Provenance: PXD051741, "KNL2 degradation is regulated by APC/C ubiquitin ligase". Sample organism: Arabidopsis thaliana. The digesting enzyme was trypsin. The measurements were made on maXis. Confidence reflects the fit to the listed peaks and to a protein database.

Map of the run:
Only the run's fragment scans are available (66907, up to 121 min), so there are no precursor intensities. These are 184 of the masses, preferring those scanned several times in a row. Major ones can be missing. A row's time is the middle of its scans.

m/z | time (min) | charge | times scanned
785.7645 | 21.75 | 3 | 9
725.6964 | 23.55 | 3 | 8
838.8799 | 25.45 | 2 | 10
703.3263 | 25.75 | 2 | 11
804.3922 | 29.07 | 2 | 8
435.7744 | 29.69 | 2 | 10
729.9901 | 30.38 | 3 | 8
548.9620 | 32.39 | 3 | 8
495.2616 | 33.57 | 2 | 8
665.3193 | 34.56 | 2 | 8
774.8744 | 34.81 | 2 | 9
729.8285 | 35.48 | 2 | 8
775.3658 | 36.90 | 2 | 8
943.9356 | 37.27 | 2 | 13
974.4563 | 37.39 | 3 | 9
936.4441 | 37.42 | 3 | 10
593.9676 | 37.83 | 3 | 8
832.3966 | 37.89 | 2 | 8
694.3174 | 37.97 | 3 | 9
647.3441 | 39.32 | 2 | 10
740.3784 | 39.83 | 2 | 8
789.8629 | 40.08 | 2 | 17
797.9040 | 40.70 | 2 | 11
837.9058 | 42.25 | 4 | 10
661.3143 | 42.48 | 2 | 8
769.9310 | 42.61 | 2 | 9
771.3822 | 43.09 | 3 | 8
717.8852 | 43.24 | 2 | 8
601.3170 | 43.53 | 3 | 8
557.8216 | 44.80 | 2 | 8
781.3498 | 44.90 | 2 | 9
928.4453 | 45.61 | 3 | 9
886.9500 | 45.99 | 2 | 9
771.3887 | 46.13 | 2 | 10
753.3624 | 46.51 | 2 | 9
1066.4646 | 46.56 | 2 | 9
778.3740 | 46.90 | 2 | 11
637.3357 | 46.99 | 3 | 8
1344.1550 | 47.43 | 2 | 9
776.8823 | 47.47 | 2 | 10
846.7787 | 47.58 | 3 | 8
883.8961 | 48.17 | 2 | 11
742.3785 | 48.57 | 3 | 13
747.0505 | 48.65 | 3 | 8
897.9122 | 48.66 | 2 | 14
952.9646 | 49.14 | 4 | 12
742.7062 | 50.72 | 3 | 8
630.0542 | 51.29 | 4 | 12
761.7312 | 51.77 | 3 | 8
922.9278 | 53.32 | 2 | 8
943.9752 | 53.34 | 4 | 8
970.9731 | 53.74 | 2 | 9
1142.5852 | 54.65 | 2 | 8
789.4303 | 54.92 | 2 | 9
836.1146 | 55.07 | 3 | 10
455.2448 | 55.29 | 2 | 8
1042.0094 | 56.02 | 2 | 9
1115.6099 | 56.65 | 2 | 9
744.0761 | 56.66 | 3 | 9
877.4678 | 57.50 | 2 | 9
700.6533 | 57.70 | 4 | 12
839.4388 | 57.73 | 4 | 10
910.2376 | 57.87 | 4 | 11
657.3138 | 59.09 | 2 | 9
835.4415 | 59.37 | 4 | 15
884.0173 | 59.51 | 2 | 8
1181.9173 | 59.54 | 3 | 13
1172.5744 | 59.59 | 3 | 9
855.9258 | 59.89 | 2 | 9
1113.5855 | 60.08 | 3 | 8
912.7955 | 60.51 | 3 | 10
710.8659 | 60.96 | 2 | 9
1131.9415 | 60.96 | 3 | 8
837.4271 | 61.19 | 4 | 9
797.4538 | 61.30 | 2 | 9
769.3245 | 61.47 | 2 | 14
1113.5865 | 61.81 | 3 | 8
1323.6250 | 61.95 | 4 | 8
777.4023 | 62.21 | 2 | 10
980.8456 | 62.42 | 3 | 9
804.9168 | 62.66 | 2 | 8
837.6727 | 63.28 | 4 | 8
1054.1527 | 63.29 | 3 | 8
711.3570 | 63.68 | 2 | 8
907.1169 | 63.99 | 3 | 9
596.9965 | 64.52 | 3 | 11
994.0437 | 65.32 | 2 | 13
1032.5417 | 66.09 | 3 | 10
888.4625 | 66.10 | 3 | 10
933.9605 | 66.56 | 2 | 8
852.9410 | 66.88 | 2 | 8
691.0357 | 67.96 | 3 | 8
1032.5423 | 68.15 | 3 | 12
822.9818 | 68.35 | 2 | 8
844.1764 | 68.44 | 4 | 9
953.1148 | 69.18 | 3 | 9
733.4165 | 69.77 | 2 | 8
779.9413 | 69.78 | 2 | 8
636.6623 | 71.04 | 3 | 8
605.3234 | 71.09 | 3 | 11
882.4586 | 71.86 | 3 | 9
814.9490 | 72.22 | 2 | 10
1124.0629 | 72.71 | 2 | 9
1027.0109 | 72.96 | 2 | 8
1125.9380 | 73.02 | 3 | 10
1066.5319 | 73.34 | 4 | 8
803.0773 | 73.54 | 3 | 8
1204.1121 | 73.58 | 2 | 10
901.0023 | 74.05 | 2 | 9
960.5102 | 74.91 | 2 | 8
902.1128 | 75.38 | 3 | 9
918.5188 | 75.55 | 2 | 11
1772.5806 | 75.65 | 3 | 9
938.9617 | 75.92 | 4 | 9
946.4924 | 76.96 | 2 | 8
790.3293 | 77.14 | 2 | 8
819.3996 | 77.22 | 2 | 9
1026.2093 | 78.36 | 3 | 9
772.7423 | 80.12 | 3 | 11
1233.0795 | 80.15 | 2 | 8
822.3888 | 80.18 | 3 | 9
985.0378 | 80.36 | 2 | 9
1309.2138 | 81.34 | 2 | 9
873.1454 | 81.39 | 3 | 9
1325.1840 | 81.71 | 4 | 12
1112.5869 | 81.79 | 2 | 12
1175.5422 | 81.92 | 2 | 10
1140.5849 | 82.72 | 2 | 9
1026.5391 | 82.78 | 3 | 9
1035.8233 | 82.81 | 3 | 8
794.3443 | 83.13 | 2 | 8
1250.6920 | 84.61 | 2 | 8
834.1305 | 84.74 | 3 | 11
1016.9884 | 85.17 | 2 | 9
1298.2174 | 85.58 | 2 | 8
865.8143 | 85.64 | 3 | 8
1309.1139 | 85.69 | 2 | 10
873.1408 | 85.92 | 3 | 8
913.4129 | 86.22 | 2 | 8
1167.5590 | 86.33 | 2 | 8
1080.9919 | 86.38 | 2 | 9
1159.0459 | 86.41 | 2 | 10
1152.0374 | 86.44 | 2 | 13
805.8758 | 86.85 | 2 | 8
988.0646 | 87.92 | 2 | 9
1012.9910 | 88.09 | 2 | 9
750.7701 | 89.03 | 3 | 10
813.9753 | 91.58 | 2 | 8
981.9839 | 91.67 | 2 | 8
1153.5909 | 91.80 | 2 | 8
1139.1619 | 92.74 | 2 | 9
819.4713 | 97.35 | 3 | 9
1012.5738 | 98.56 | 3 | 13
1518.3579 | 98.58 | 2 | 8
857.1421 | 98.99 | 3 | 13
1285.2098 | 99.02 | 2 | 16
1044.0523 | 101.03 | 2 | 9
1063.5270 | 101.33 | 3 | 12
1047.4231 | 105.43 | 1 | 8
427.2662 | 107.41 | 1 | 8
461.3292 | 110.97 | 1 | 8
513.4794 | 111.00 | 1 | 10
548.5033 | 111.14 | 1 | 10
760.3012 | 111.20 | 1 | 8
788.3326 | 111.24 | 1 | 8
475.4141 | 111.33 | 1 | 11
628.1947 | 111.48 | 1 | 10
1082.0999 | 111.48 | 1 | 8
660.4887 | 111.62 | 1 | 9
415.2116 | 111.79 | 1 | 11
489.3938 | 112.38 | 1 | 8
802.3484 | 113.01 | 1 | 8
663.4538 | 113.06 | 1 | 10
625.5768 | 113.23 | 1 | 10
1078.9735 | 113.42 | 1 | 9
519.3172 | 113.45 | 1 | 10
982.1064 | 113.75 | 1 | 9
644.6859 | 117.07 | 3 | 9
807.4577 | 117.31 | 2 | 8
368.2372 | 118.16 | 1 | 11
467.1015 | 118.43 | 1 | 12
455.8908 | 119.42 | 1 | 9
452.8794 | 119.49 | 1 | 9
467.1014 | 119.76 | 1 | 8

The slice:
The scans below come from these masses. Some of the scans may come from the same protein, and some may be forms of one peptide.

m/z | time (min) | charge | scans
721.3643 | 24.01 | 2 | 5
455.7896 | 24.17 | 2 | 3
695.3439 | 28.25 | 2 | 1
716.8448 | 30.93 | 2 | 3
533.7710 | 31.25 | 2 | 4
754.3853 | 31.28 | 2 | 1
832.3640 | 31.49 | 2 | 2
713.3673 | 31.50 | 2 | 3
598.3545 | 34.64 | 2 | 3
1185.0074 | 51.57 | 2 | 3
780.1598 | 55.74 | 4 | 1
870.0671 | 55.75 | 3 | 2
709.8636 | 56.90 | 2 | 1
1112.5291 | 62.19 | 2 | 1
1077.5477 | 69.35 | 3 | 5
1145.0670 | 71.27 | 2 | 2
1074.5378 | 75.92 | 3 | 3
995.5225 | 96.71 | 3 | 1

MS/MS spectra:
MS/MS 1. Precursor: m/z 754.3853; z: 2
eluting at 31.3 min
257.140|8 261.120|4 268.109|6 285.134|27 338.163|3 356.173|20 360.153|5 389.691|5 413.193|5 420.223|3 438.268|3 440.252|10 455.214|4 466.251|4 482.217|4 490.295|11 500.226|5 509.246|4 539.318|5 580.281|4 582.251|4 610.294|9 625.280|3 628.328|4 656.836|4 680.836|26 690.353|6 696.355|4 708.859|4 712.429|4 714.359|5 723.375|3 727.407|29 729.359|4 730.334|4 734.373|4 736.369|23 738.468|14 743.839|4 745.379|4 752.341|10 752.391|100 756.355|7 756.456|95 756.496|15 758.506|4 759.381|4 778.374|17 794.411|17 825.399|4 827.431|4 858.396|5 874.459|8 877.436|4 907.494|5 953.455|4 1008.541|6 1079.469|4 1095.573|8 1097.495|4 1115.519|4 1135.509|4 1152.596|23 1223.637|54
Fragment ions:
509.25  y5
610.29  y6
794.41  y8
907.49  y9
1008.54  y10
1095.57  y11
1152.60  y12
1223.64  y13
285.13  b2
356.17  b3
413.19  b4
500.23  b5
714.36  b7
827.43  b8
338.16  b3-H2O
482.22  b5-H2O
696.36  b7-H2O
257.14  a2
745.38  prec-H2O 2+
Rank 1: FHAGSTILATGGYGR
Certainty: 99%

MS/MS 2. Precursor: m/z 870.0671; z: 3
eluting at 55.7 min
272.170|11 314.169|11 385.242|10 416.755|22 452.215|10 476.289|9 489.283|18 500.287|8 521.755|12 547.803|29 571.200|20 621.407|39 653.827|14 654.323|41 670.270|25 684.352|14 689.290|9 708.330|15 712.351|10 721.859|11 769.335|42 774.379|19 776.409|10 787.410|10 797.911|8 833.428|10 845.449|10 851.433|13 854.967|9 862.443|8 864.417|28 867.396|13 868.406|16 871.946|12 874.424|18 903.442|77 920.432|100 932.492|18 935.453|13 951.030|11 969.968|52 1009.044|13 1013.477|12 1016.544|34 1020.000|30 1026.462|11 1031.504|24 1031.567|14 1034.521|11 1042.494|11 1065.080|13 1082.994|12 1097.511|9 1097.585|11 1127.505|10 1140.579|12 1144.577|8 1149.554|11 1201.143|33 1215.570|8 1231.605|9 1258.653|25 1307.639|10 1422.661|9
Fragment ions:
1042.49  y10
920.43  y19 2+
969.97  y20 2+
774.38  y24 3+
571.20  b6
670.27  b7
769.34  b8
Rank 1: GDDPDAVVPGLMAAGEAAC(cam)ASVHGANR
Certainty: 60%

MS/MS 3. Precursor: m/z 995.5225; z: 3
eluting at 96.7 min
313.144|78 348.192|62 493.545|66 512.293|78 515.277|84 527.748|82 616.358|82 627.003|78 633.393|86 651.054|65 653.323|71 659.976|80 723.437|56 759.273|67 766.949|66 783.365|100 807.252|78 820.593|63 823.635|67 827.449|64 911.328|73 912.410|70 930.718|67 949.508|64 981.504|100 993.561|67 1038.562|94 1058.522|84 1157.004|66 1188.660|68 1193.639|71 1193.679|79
Fragment ions: no assignments
Rank 1: unknown

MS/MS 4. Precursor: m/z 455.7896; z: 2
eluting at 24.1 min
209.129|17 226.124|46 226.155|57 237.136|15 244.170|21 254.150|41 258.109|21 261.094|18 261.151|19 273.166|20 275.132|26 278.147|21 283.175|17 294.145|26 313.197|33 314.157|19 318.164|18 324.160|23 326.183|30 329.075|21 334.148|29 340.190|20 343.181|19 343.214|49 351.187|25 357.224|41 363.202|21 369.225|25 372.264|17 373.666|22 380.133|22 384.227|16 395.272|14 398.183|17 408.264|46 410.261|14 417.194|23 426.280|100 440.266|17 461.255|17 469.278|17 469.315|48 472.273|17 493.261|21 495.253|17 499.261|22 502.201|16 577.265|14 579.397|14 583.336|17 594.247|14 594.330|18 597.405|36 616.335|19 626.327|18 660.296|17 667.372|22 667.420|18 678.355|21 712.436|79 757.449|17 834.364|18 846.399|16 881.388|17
Fragment ions: no assignments
Rank 1: unidentified

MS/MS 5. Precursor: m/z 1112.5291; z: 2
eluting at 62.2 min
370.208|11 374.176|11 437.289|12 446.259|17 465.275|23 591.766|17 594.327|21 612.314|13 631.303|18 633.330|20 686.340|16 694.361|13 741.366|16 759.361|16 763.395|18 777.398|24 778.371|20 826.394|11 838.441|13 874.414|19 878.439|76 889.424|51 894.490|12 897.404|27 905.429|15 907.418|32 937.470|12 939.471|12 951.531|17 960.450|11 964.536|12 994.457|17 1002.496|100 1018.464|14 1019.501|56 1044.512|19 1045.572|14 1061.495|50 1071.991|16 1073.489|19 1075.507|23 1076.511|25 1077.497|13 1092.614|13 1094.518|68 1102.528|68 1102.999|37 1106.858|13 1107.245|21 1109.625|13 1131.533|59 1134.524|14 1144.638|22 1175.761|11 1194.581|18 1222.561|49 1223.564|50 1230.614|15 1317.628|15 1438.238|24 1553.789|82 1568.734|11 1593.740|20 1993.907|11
Fragment ions:
633.33  y6
905.43  y9
1002.50  y10
1131.53  y11
1230.61  y12
1317.63  y13
1593.74  y15
1019.50  y19 2+
631.30  b6
778.37  b7
907.42  b8
994.46  b9
1222.56  b11
889.42  b8-H2O
1075.51  b10-H2O
1076.51  b10-H2O isotope
1223.56  b11 isotope
Rank 1: DAPSFLFESVEPGSQSSNIGR
Certainty: 90%

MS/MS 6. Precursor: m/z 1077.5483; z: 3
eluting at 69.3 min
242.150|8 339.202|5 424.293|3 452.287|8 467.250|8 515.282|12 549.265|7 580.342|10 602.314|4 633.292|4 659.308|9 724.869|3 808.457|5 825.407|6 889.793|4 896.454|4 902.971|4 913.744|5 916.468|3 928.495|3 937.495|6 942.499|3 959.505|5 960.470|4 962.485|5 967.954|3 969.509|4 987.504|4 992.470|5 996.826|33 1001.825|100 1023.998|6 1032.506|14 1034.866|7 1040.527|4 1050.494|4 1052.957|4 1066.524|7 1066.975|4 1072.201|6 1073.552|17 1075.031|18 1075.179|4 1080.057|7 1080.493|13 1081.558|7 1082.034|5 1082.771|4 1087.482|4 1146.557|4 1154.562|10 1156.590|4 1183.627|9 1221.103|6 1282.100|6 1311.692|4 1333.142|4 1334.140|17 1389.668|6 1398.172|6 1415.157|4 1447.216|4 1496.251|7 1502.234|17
Fragment ions:
960.47  y18 2+
1034.87  y28 3+
242.15  b3
339.20  b4
452.29  b5
580.34  b6
808.46  b8
937.50  b9
1183.63  b11
1311.69  b12
1156.59  b22 2+
424.29  a5
Rank 1: AGLPLQDLEFVQFHPTGIYGAGC(cam)LITEGAR
Certainty: 90%

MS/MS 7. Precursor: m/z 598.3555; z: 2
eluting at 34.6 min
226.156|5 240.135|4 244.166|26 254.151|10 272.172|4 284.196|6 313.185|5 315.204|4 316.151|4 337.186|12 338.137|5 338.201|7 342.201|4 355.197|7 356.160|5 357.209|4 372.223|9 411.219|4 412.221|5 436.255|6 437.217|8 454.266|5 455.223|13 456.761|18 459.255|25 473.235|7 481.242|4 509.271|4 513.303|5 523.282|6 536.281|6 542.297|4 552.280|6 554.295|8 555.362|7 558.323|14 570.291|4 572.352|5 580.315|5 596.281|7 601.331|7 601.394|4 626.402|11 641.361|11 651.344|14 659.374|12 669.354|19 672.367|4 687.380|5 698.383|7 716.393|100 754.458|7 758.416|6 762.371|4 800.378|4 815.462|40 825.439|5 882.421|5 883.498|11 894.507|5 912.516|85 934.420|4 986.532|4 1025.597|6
Fragment ions:
244.17  y2
315.20  y3
372.22  y4
459.26  y5
558.32  y6
659.37  y7
716.39  y8
815.46  y9
912.52  y10
456.76  y10 2+
1025.60  y11
513.30  y11 2+
284.20  b3
226.16  y2-H2O
355.20  y4-NH3
641.36  y7-H2O
698.38  y8-H2O
894.51  y10-H2O
254.15  internal PVG
454.27  internal PVGTV
Rank 1: AVLPVGTVSGAPK
Certainty: 99%

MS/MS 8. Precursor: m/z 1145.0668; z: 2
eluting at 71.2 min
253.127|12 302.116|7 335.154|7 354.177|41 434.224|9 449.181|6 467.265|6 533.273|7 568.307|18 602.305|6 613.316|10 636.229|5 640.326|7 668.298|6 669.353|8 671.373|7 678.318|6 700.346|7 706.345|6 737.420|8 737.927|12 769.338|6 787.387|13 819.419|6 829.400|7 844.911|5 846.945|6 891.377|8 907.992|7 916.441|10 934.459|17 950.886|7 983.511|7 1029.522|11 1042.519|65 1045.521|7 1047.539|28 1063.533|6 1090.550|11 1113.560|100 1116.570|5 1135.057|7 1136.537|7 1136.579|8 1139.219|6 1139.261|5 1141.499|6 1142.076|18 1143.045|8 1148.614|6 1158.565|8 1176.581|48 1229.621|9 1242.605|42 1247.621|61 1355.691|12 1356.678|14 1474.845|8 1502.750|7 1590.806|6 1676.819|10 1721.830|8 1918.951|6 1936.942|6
Fragment ions:
253.13  y2
354.18  y3
467.27  y4
568.31  y5
669.35  y6
1042.52  y9
1113.56  y10
1242.61  y11
1355.69  y12
1502.75  y13
1676.82  y15
613.32  b6
700.35  b7
787.39  b8
934.46  b9
1047.54  b10
1176.58  b11
1247.62  b12
1721.83  b16
916.44  b9-H2O
1029.52  b10-H2O
1158.57  b11-H2O
1229.62  b12-H2O
1136.54  prec-NH3 2+
Rank 1: AIDLAESSFLEAPEFTTITPH
Certainty: 99%

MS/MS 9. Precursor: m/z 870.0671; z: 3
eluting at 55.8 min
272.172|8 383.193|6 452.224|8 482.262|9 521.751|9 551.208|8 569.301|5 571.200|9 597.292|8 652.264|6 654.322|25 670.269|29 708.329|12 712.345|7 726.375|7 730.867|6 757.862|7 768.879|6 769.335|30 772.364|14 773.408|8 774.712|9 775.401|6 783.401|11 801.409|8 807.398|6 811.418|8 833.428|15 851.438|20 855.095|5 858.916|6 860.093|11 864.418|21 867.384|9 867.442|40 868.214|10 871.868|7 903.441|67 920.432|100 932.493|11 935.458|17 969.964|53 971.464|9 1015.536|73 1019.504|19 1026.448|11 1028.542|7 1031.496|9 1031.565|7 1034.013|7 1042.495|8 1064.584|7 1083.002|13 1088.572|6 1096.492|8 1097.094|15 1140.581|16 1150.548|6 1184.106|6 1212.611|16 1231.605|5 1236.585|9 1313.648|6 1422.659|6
Fragment ions:
811.42  y8
1042.50  y10
521.75  y10 2+
920.43  y19 2+
969.96  y20 2+
1019.50  y21 2+
571.20  b6
670.27  b7
769.34  b8
1096.49  b23 2+
652.26  b7-H2O
383.19  internal PDAV
482.26  internal PDAVV
Rank 1: GDDPDAVVPGLMAAGEAAC(cam)ASVHGANR
Certainty: 90%

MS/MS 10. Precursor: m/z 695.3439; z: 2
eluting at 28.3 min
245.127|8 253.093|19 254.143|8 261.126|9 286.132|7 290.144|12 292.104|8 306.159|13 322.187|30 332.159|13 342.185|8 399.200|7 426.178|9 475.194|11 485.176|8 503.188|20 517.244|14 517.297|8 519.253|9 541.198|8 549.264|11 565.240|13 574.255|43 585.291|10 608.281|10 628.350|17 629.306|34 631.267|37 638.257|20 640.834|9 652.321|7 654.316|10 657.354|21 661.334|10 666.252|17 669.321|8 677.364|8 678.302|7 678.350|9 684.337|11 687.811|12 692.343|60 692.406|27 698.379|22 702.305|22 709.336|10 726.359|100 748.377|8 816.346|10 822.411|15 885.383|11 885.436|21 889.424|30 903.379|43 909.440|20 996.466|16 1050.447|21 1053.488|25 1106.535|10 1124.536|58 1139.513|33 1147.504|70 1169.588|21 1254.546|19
Fragment ions:
290.14  y2
631.27  y5
702.31  y6
816.35  y7
903.38  y8
1050.45  y9
1147.50  y10
574.26  y10 2+
332.16  internal PFS
517.24  internal PFSNA
Rank 1: KLPFSNAPEDDR via the M+1 peak
Certainty: 99%

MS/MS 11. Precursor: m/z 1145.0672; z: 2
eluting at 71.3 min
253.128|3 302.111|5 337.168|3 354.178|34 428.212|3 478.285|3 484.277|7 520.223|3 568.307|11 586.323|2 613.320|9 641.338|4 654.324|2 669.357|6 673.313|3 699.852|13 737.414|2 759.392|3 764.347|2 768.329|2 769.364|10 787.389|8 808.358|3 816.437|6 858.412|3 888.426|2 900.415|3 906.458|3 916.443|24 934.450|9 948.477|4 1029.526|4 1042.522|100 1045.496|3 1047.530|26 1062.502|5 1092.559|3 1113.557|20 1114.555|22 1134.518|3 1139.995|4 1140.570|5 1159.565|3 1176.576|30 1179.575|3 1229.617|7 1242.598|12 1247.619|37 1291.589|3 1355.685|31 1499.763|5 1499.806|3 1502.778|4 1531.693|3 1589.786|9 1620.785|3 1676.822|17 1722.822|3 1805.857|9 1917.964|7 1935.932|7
The same precursor as scan 8 and at about the same time. The peaks in common include scan 8's y3, y5, y6, y9, y10, y11, y12 and y15.
Fragment ions:
253.13  y2
354.18  y3
568.31  y5
669.36  y6
816.44  y7
1042.52  y9
1113.56  y10
1242.60  y11
1355.69  y12
1589.79  y14
1676.82  y15
1805.86  y16
484.28  b5
613.32  b6
787.39  b8
934.45  b9
1047.53  b10
1176.58  b11
1247.62  b12
1620.79  b15
1935.93  b18
769.36  b8-H2O
916.44  b9-H2O
1029.53  b10-H2O
1229.62  b12-H2O
1917.96  b18-H2O
759.39  a8
906.46  a9
1114.56  y10 isotope
Rank 1: AIDLAESSFLEAPEFTTITPH
Certainty: 99%

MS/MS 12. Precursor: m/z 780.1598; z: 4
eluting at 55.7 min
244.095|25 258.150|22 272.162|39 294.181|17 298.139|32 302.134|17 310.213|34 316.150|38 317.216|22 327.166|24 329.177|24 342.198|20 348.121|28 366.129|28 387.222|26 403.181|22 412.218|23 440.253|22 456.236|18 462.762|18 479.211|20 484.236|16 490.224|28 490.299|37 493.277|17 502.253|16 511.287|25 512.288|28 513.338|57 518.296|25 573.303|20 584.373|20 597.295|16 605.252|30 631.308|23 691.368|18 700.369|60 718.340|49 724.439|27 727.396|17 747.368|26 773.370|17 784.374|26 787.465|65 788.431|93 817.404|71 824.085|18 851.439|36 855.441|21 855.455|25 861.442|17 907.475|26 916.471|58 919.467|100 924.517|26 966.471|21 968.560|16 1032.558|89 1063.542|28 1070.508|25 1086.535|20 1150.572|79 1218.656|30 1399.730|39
Fragment ions:
787.47  y7
924.52  y8
462.76  y8 2+
1399.73  y12
700.37  y12 2+
1086.54  y19 2+
861.44  y23 3+
584.37  y5-NH3
691.37  y12-H2O 2+
518.30  b5-H2O
851.44  b16-NH3 2+
Rank 1: EPIPVLPTVHYNMGGIPTNYHGEVITLR
Certainty: 60%

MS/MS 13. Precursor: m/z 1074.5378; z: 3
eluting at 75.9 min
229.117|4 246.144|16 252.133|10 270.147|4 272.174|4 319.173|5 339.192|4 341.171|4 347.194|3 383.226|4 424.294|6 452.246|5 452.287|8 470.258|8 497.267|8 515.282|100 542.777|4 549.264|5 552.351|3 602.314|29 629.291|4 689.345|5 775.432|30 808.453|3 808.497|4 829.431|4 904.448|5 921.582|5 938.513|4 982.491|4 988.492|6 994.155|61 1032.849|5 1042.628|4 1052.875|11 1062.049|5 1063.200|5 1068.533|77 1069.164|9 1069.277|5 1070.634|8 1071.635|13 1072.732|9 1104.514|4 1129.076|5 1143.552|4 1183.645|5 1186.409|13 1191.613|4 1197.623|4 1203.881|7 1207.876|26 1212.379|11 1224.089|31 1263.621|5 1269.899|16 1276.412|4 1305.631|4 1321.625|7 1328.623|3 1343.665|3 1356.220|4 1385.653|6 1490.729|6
Fragment ions: no assignments
Rank 1: no confident match

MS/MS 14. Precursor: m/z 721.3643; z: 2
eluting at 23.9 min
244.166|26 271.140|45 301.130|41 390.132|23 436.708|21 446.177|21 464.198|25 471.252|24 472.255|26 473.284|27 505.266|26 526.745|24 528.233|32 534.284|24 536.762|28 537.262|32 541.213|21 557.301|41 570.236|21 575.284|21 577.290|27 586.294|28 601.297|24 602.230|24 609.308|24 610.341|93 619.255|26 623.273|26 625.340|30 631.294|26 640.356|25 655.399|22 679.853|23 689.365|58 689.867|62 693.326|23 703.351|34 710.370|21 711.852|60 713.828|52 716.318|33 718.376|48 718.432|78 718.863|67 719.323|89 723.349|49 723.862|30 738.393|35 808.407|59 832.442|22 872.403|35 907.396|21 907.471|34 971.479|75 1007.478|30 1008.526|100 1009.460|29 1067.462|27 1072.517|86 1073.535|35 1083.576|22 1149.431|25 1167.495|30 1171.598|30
Fragment ions:
473.28  y5
610.34  y6
872.40  y8
436.71  y8 2+
971.48  y9
1072.52  y10
536.76  y10 2+
1171.60  y11
586.29  y11 2+
271.14  b3
471.25  b5
808.41  y8-CH4SO
907.47  y9-CH4SO
1008.53  y10-CH4SO
577.29  y11-H2O 2+
1009.46  b10-NH3
689.37  prec-CH4SO 2+
537.26  y10 2+ isotope
689.87  prec-CH4SO 2+ isotope
Rank 1: GNVVTVM(ox)DHGAGLR
Certainty: 90%

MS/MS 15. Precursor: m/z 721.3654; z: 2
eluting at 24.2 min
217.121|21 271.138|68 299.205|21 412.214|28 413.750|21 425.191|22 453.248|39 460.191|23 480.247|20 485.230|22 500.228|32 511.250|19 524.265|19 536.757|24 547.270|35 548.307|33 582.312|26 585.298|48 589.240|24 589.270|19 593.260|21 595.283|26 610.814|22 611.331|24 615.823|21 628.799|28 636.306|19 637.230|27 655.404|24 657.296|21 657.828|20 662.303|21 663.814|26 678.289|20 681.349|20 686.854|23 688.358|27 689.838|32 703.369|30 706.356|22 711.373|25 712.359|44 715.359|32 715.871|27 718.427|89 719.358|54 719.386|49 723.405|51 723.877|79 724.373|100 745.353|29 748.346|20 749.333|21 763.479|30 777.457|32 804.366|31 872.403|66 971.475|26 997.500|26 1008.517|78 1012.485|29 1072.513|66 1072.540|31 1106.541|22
The same precursor as scan 14 and at about the same time. Shared peaks include scan 14's b3, y8, y9, y10 and y10 2+.
Fragment ions:
872.40  y8
971.48  y9
1072.51  y10
536.76  y10 2+
271.14  b3
485.23  b9 2+
1008.52  y10-CH4SO
453.25  b5-H2O
712.36  prec-H2O 2+
Rank 1: GNVVTVM(ox)DHGAGLR
Certainty: 90%

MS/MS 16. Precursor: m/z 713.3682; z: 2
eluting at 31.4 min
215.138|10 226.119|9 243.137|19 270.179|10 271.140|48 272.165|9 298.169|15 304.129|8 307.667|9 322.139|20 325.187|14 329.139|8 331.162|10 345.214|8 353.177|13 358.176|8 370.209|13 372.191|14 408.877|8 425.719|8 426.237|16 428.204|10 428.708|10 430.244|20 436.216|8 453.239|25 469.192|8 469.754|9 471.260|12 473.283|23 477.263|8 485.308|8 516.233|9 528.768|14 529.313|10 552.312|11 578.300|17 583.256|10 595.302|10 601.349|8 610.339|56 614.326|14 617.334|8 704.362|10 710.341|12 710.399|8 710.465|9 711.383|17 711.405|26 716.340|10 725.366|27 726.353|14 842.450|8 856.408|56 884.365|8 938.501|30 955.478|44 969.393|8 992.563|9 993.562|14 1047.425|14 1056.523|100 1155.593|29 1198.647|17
Relative to scan 14, the neutral mass is about 15.99 Da lighter. Shared peaks include scan 14's b3, b5, y5 and y6. Shifted by that mass, divided by the ion's charge: scan 14's y8 to 856.41, y8 2+ to 428.71, y9 to 955.48, y10 to 1056.52, y10 2+ to 528.77.
Fragment ions:
473.28  y5
610.34  y6
725.37  y7
856.41  y8
428.71  y8 2+
955.48  y9
1056.52  y10
528.77  y10 2+
1155.59  y11
578.30  y11 2+
271.14  b3
370.21  b4
471.26  b5
353.18  b4-NH3
552.31  b6-H2O
704.36  prec-H2O 2+
Rank 1: GNVVTVMDHGAGLR
Certainty: 99%

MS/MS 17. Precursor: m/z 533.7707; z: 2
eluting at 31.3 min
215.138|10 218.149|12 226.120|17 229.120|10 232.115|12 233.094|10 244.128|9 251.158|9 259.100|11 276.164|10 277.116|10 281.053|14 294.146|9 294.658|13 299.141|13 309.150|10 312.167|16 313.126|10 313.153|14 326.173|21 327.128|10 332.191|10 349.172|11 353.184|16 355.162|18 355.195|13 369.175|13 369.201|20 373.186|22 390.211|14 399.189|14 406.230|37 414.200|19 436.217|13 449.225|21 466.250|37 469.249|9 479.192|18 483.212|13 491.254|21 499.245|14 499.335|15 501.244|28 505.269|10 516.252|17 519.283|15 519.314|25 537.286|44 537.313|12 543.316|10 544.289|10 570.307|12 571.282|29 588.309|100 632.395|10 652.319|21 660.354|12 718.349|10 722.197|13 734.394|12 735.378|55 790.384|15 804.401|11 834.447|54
Fragment ions:
276.16  y2
390.21  y3
491.25  y4
588.31  y5
294.66  y5 2+
735.38  y6
834.45  y7
233.09  b2
373.19  y3-NH3
570.31  y5-H2O
571.28  y5-NH3
718.35  y6-NH3
414.20  internal PTNT
Rank 1: TMVFPTNTR
Certainty: 99%

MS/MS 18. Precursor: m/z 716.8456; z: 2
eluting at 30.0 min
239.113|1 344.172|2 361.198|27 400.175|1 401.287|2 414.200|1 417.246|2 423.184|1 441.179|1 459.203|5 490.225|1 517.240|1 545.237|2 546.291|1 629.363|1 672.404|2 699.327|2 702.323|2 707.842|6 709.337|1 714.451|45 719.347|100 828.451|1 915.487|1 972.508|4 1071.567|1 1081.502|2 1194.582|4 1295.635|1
Fragment ions:
417.25  y4
546.29  y5
1081.50  y9
1194.58  y10
1295.64  y11
239.11  b2
707.84  prec-H2O 2+
Rank 1: HTLGYWEEGNVK
Certainty: 90%

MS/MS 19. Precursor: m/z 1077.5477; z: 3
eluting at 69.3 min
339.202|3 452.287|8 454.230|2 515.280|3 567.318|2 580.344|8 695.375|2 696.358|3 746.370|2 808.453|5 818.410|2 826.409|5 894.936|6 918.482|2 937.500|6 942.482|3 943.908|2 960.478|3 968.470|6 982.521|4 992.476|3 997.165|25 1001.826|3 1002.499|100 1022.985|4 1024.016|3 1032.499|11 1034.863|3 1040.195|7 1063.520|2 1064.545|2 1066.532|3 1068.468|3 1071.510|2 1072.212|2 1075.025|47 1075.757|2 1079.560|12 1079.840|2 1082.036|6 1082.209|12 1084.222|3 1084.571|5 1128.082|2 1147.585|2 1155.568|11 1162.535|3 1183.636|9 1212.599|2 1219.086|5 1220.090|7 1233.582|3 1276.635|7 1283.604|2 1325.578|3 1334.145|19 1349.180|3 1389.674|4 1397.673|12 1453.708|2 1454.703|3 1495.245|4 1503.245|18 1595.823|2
The same precursor as scan 6 and at about the same time. Shared peaks include scan 6's b4, b5, b6, b8, b9, b11, y18 2+ and y28 3+.
Fragment ions:
818.41  y16 2+
960.48  y18 2+
1147.59  y21 2+
1495.25  y27 2+
997.17  y27 3+
1034.86  y28 3+
339.20  b4
452.29  b5
580.34  b6
695.38  b7
808.45  b8
937.50  b9
1084.57  b10
1183.64  b11
1595.82  b14
982.52  b18 2+
1128.08  b21 2+
Rank 1: AGLPLQDLEFVQFHPTGIYGAGC(cam)LITEGAR
Certainty: 90%

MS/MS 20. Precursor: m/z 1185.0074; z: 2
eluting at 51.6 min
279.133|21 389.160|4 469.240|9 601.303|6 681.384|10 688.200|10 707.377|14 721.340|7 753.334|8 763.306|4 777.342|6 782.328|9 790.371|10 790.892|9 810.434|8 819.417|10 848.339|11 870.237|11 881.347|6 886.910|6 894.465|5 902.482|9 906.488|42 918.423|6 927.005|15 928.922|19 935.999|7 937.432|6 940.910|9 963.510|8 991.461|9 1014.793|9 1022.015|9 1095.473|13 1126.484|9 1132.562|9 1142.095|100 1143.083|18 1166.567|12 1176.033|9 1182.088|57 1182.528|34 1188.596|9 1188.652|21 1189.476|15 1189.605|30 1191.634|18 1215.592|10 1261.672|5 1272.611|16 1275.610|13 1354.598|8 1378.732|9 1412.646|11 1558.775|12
Fragment ions: no assignments
Rank 1: none found

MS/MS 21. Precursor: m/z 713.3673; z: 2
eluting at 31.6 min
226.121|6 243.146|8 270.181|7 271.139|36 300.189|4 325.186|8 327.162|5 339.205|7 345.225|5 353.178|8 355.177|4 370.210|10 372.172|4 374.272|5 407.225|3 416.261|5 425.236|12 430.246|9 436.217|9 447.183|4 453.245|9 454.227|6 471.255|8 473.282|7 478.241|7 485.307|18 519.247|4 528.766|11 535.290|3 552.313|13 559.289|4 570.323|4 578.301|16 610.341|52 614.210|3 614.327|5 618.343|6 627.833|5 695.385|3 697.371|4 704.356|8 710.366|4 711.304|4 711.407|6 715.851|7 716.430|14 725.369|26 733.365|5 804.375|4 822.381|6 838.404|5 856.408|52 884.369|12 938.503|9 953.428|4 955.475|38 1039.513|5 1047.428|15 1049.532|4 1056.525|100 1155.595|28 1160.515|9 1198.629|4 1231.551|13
Same precursor as scan 16 and at about the same time. Shared peaks include scan 16's y6, y7, y8, y9, y10, y10 2+, y11 and y11 2+.
Fragment ions:
345.23  y3
416.26  y4
473.28  y5
610.34  y6
725.37  y7
856.41  y8
955.48  y9
478.24  y9 2+
1056.53  y10
528.77  y10 2+
1155.60  y11
578.30  y11 2+
627.83  y12 2+
271.14  b3
370.21  b4
471.26  b5
570.32  b6
838.40  y8-H2O
353.18  b4-NH3
453.25  b5-H2O
454.23  b5-NH3
552.31  b6-H2O
243.15  a3
704.36  prec-H2O 2+
300.19  internal VVT
Rank 1: GNVVTVMDHGAGLR
Certainty: 99%

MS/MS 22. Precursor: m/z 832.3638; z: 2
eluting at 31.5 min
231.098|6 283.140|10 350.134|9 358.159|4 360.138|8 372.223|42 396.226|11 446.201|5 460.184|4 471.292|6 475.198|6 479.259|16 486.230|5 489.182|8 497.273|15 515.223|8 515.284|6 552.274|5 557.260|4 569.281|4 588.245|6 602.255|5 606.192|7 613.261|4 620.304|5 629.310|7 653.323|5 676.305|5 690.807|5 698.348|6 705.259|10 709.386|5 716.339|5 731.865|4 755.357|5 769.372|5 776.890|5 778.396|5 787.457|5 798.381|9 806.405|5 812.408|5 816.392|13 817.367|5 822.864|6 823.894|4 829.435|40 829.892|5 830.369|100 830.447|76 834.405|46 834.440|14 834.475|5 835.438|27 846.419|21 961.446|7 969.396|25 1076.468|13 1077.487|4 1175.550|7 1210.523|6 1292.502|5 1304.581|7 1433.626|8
Fragment ions:
372.22  y3
471.29  y4
846.42  y7
961.45  y8
1076.47  y9
1175.55  y10
1304.58  y11
1433.63  y12
231.10  b2
360.14  b3
489.18  b4
588.25  b5
1292.50  b11
Rank 1: TEEEVDDPMM(ox)VPQK
Certainty: 50%
Not ruled out: TEEEVDDPM(ox)MVPQK 50%
Too few site-determining ions to place the modification firmly.

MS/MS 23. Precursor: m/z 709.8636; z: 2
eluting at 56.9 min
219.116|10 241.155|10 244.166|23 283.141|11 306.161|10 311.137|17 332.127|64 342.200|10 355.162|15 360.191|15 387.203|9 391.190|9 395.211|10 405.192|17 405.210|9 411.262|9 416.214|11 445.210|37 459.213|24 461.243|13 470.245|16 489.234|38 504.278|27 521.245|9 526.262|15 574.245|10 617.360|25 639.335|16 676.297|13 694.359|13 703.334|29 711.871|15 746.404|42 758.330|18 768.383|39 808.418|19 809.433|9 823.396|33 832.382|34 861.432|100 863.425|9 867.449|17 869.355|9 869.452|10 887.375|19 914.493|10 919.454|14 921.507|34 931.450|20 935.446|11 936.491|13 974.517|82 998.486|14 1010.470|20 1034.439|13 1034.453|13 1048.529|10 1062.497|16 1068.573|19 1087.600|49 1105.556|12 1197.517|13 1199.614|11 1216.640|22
Fragment ions:
504.28  y4
617.36  y5
746.40  y6
861.43  y7
974.52  y8
1087.60  y9
1216.64  y10
332.13  b3
445.21  b4
1199.61  y10-NH3
342.20  internal LID
Rank 1: AMELIDELEVTR
Certainty: 98%

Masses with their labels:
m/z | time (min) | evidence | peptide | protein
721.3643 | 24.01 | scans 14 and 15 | GNVVTVM(ox)DHGAGLR | a variant or close relative of ASA2
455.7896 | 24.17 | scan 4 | unknown | -
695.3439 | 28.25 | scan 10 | KLPFSNAPEDDR via the M+1 peak | ASA2
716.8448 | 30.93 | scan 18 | HTLGYWEEGNVK | SDH1-2
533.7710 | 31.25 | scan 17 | TMVFPTNTR | ASA2
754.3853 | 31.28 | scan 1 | FHAGSTILATGGYGR | SDH1-2
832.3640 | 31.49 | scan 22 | TEEEVDDPMM(ox)VPQK (site uncertain) | ASA2
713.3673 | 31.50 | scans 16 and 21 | GNVVTVMDHGAGLR | a variant or close relative of ASA2
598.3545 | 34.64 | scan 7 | AVLPVGTVSGAPK | ASA2
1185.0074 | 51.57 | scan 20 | unknown | -
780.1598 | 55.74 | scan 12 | EPIPVLPTVHYNMGGIPTNYHGEVITLR (uncertain) | SDH1-2, if the peptide is right
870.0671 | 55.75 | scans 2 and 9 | GDDPDAVVPGLMAAGEAAC(cam)ASVHGANR | SDH1-2
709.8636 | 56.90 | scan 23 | AMELIDELEVTR | ASA2
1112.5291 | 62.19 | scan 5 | DAPSFLFESVEPGSQSSNIGR | ASA2
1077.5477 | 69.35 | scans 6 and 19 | AGLPLQDLEFVQFHPTGIYGAGC(cam)LITEGAR | SDH1-2
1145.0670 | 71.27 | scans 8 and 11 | AIDLAESSFLEAPEFTTITPH | ASA2
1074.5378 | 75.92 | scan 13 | unknown | -
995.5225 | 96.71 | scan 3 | unknown | -

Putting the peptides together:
- Scans 1, 6, 9, 18 and 19: 4 peptides of Succinate dehydrogenase [ubiquinone] flavoprotein subunit 2, mitochondrial (SDH1-2, Q9ZPX5). These scans cover residues 234-248, 270-299, 413-439 and 596-607 of its 632 residues. Scans 2 and 12 may belong here too.
- Scans 5, 7, 8, 10, 11, 14, 15, 16, 17, 21, 22 and 23: 8 peptides of Anthranilate synthase alpha subunit 2, chloroplastic (ASA2, P32069) or of its close relatives.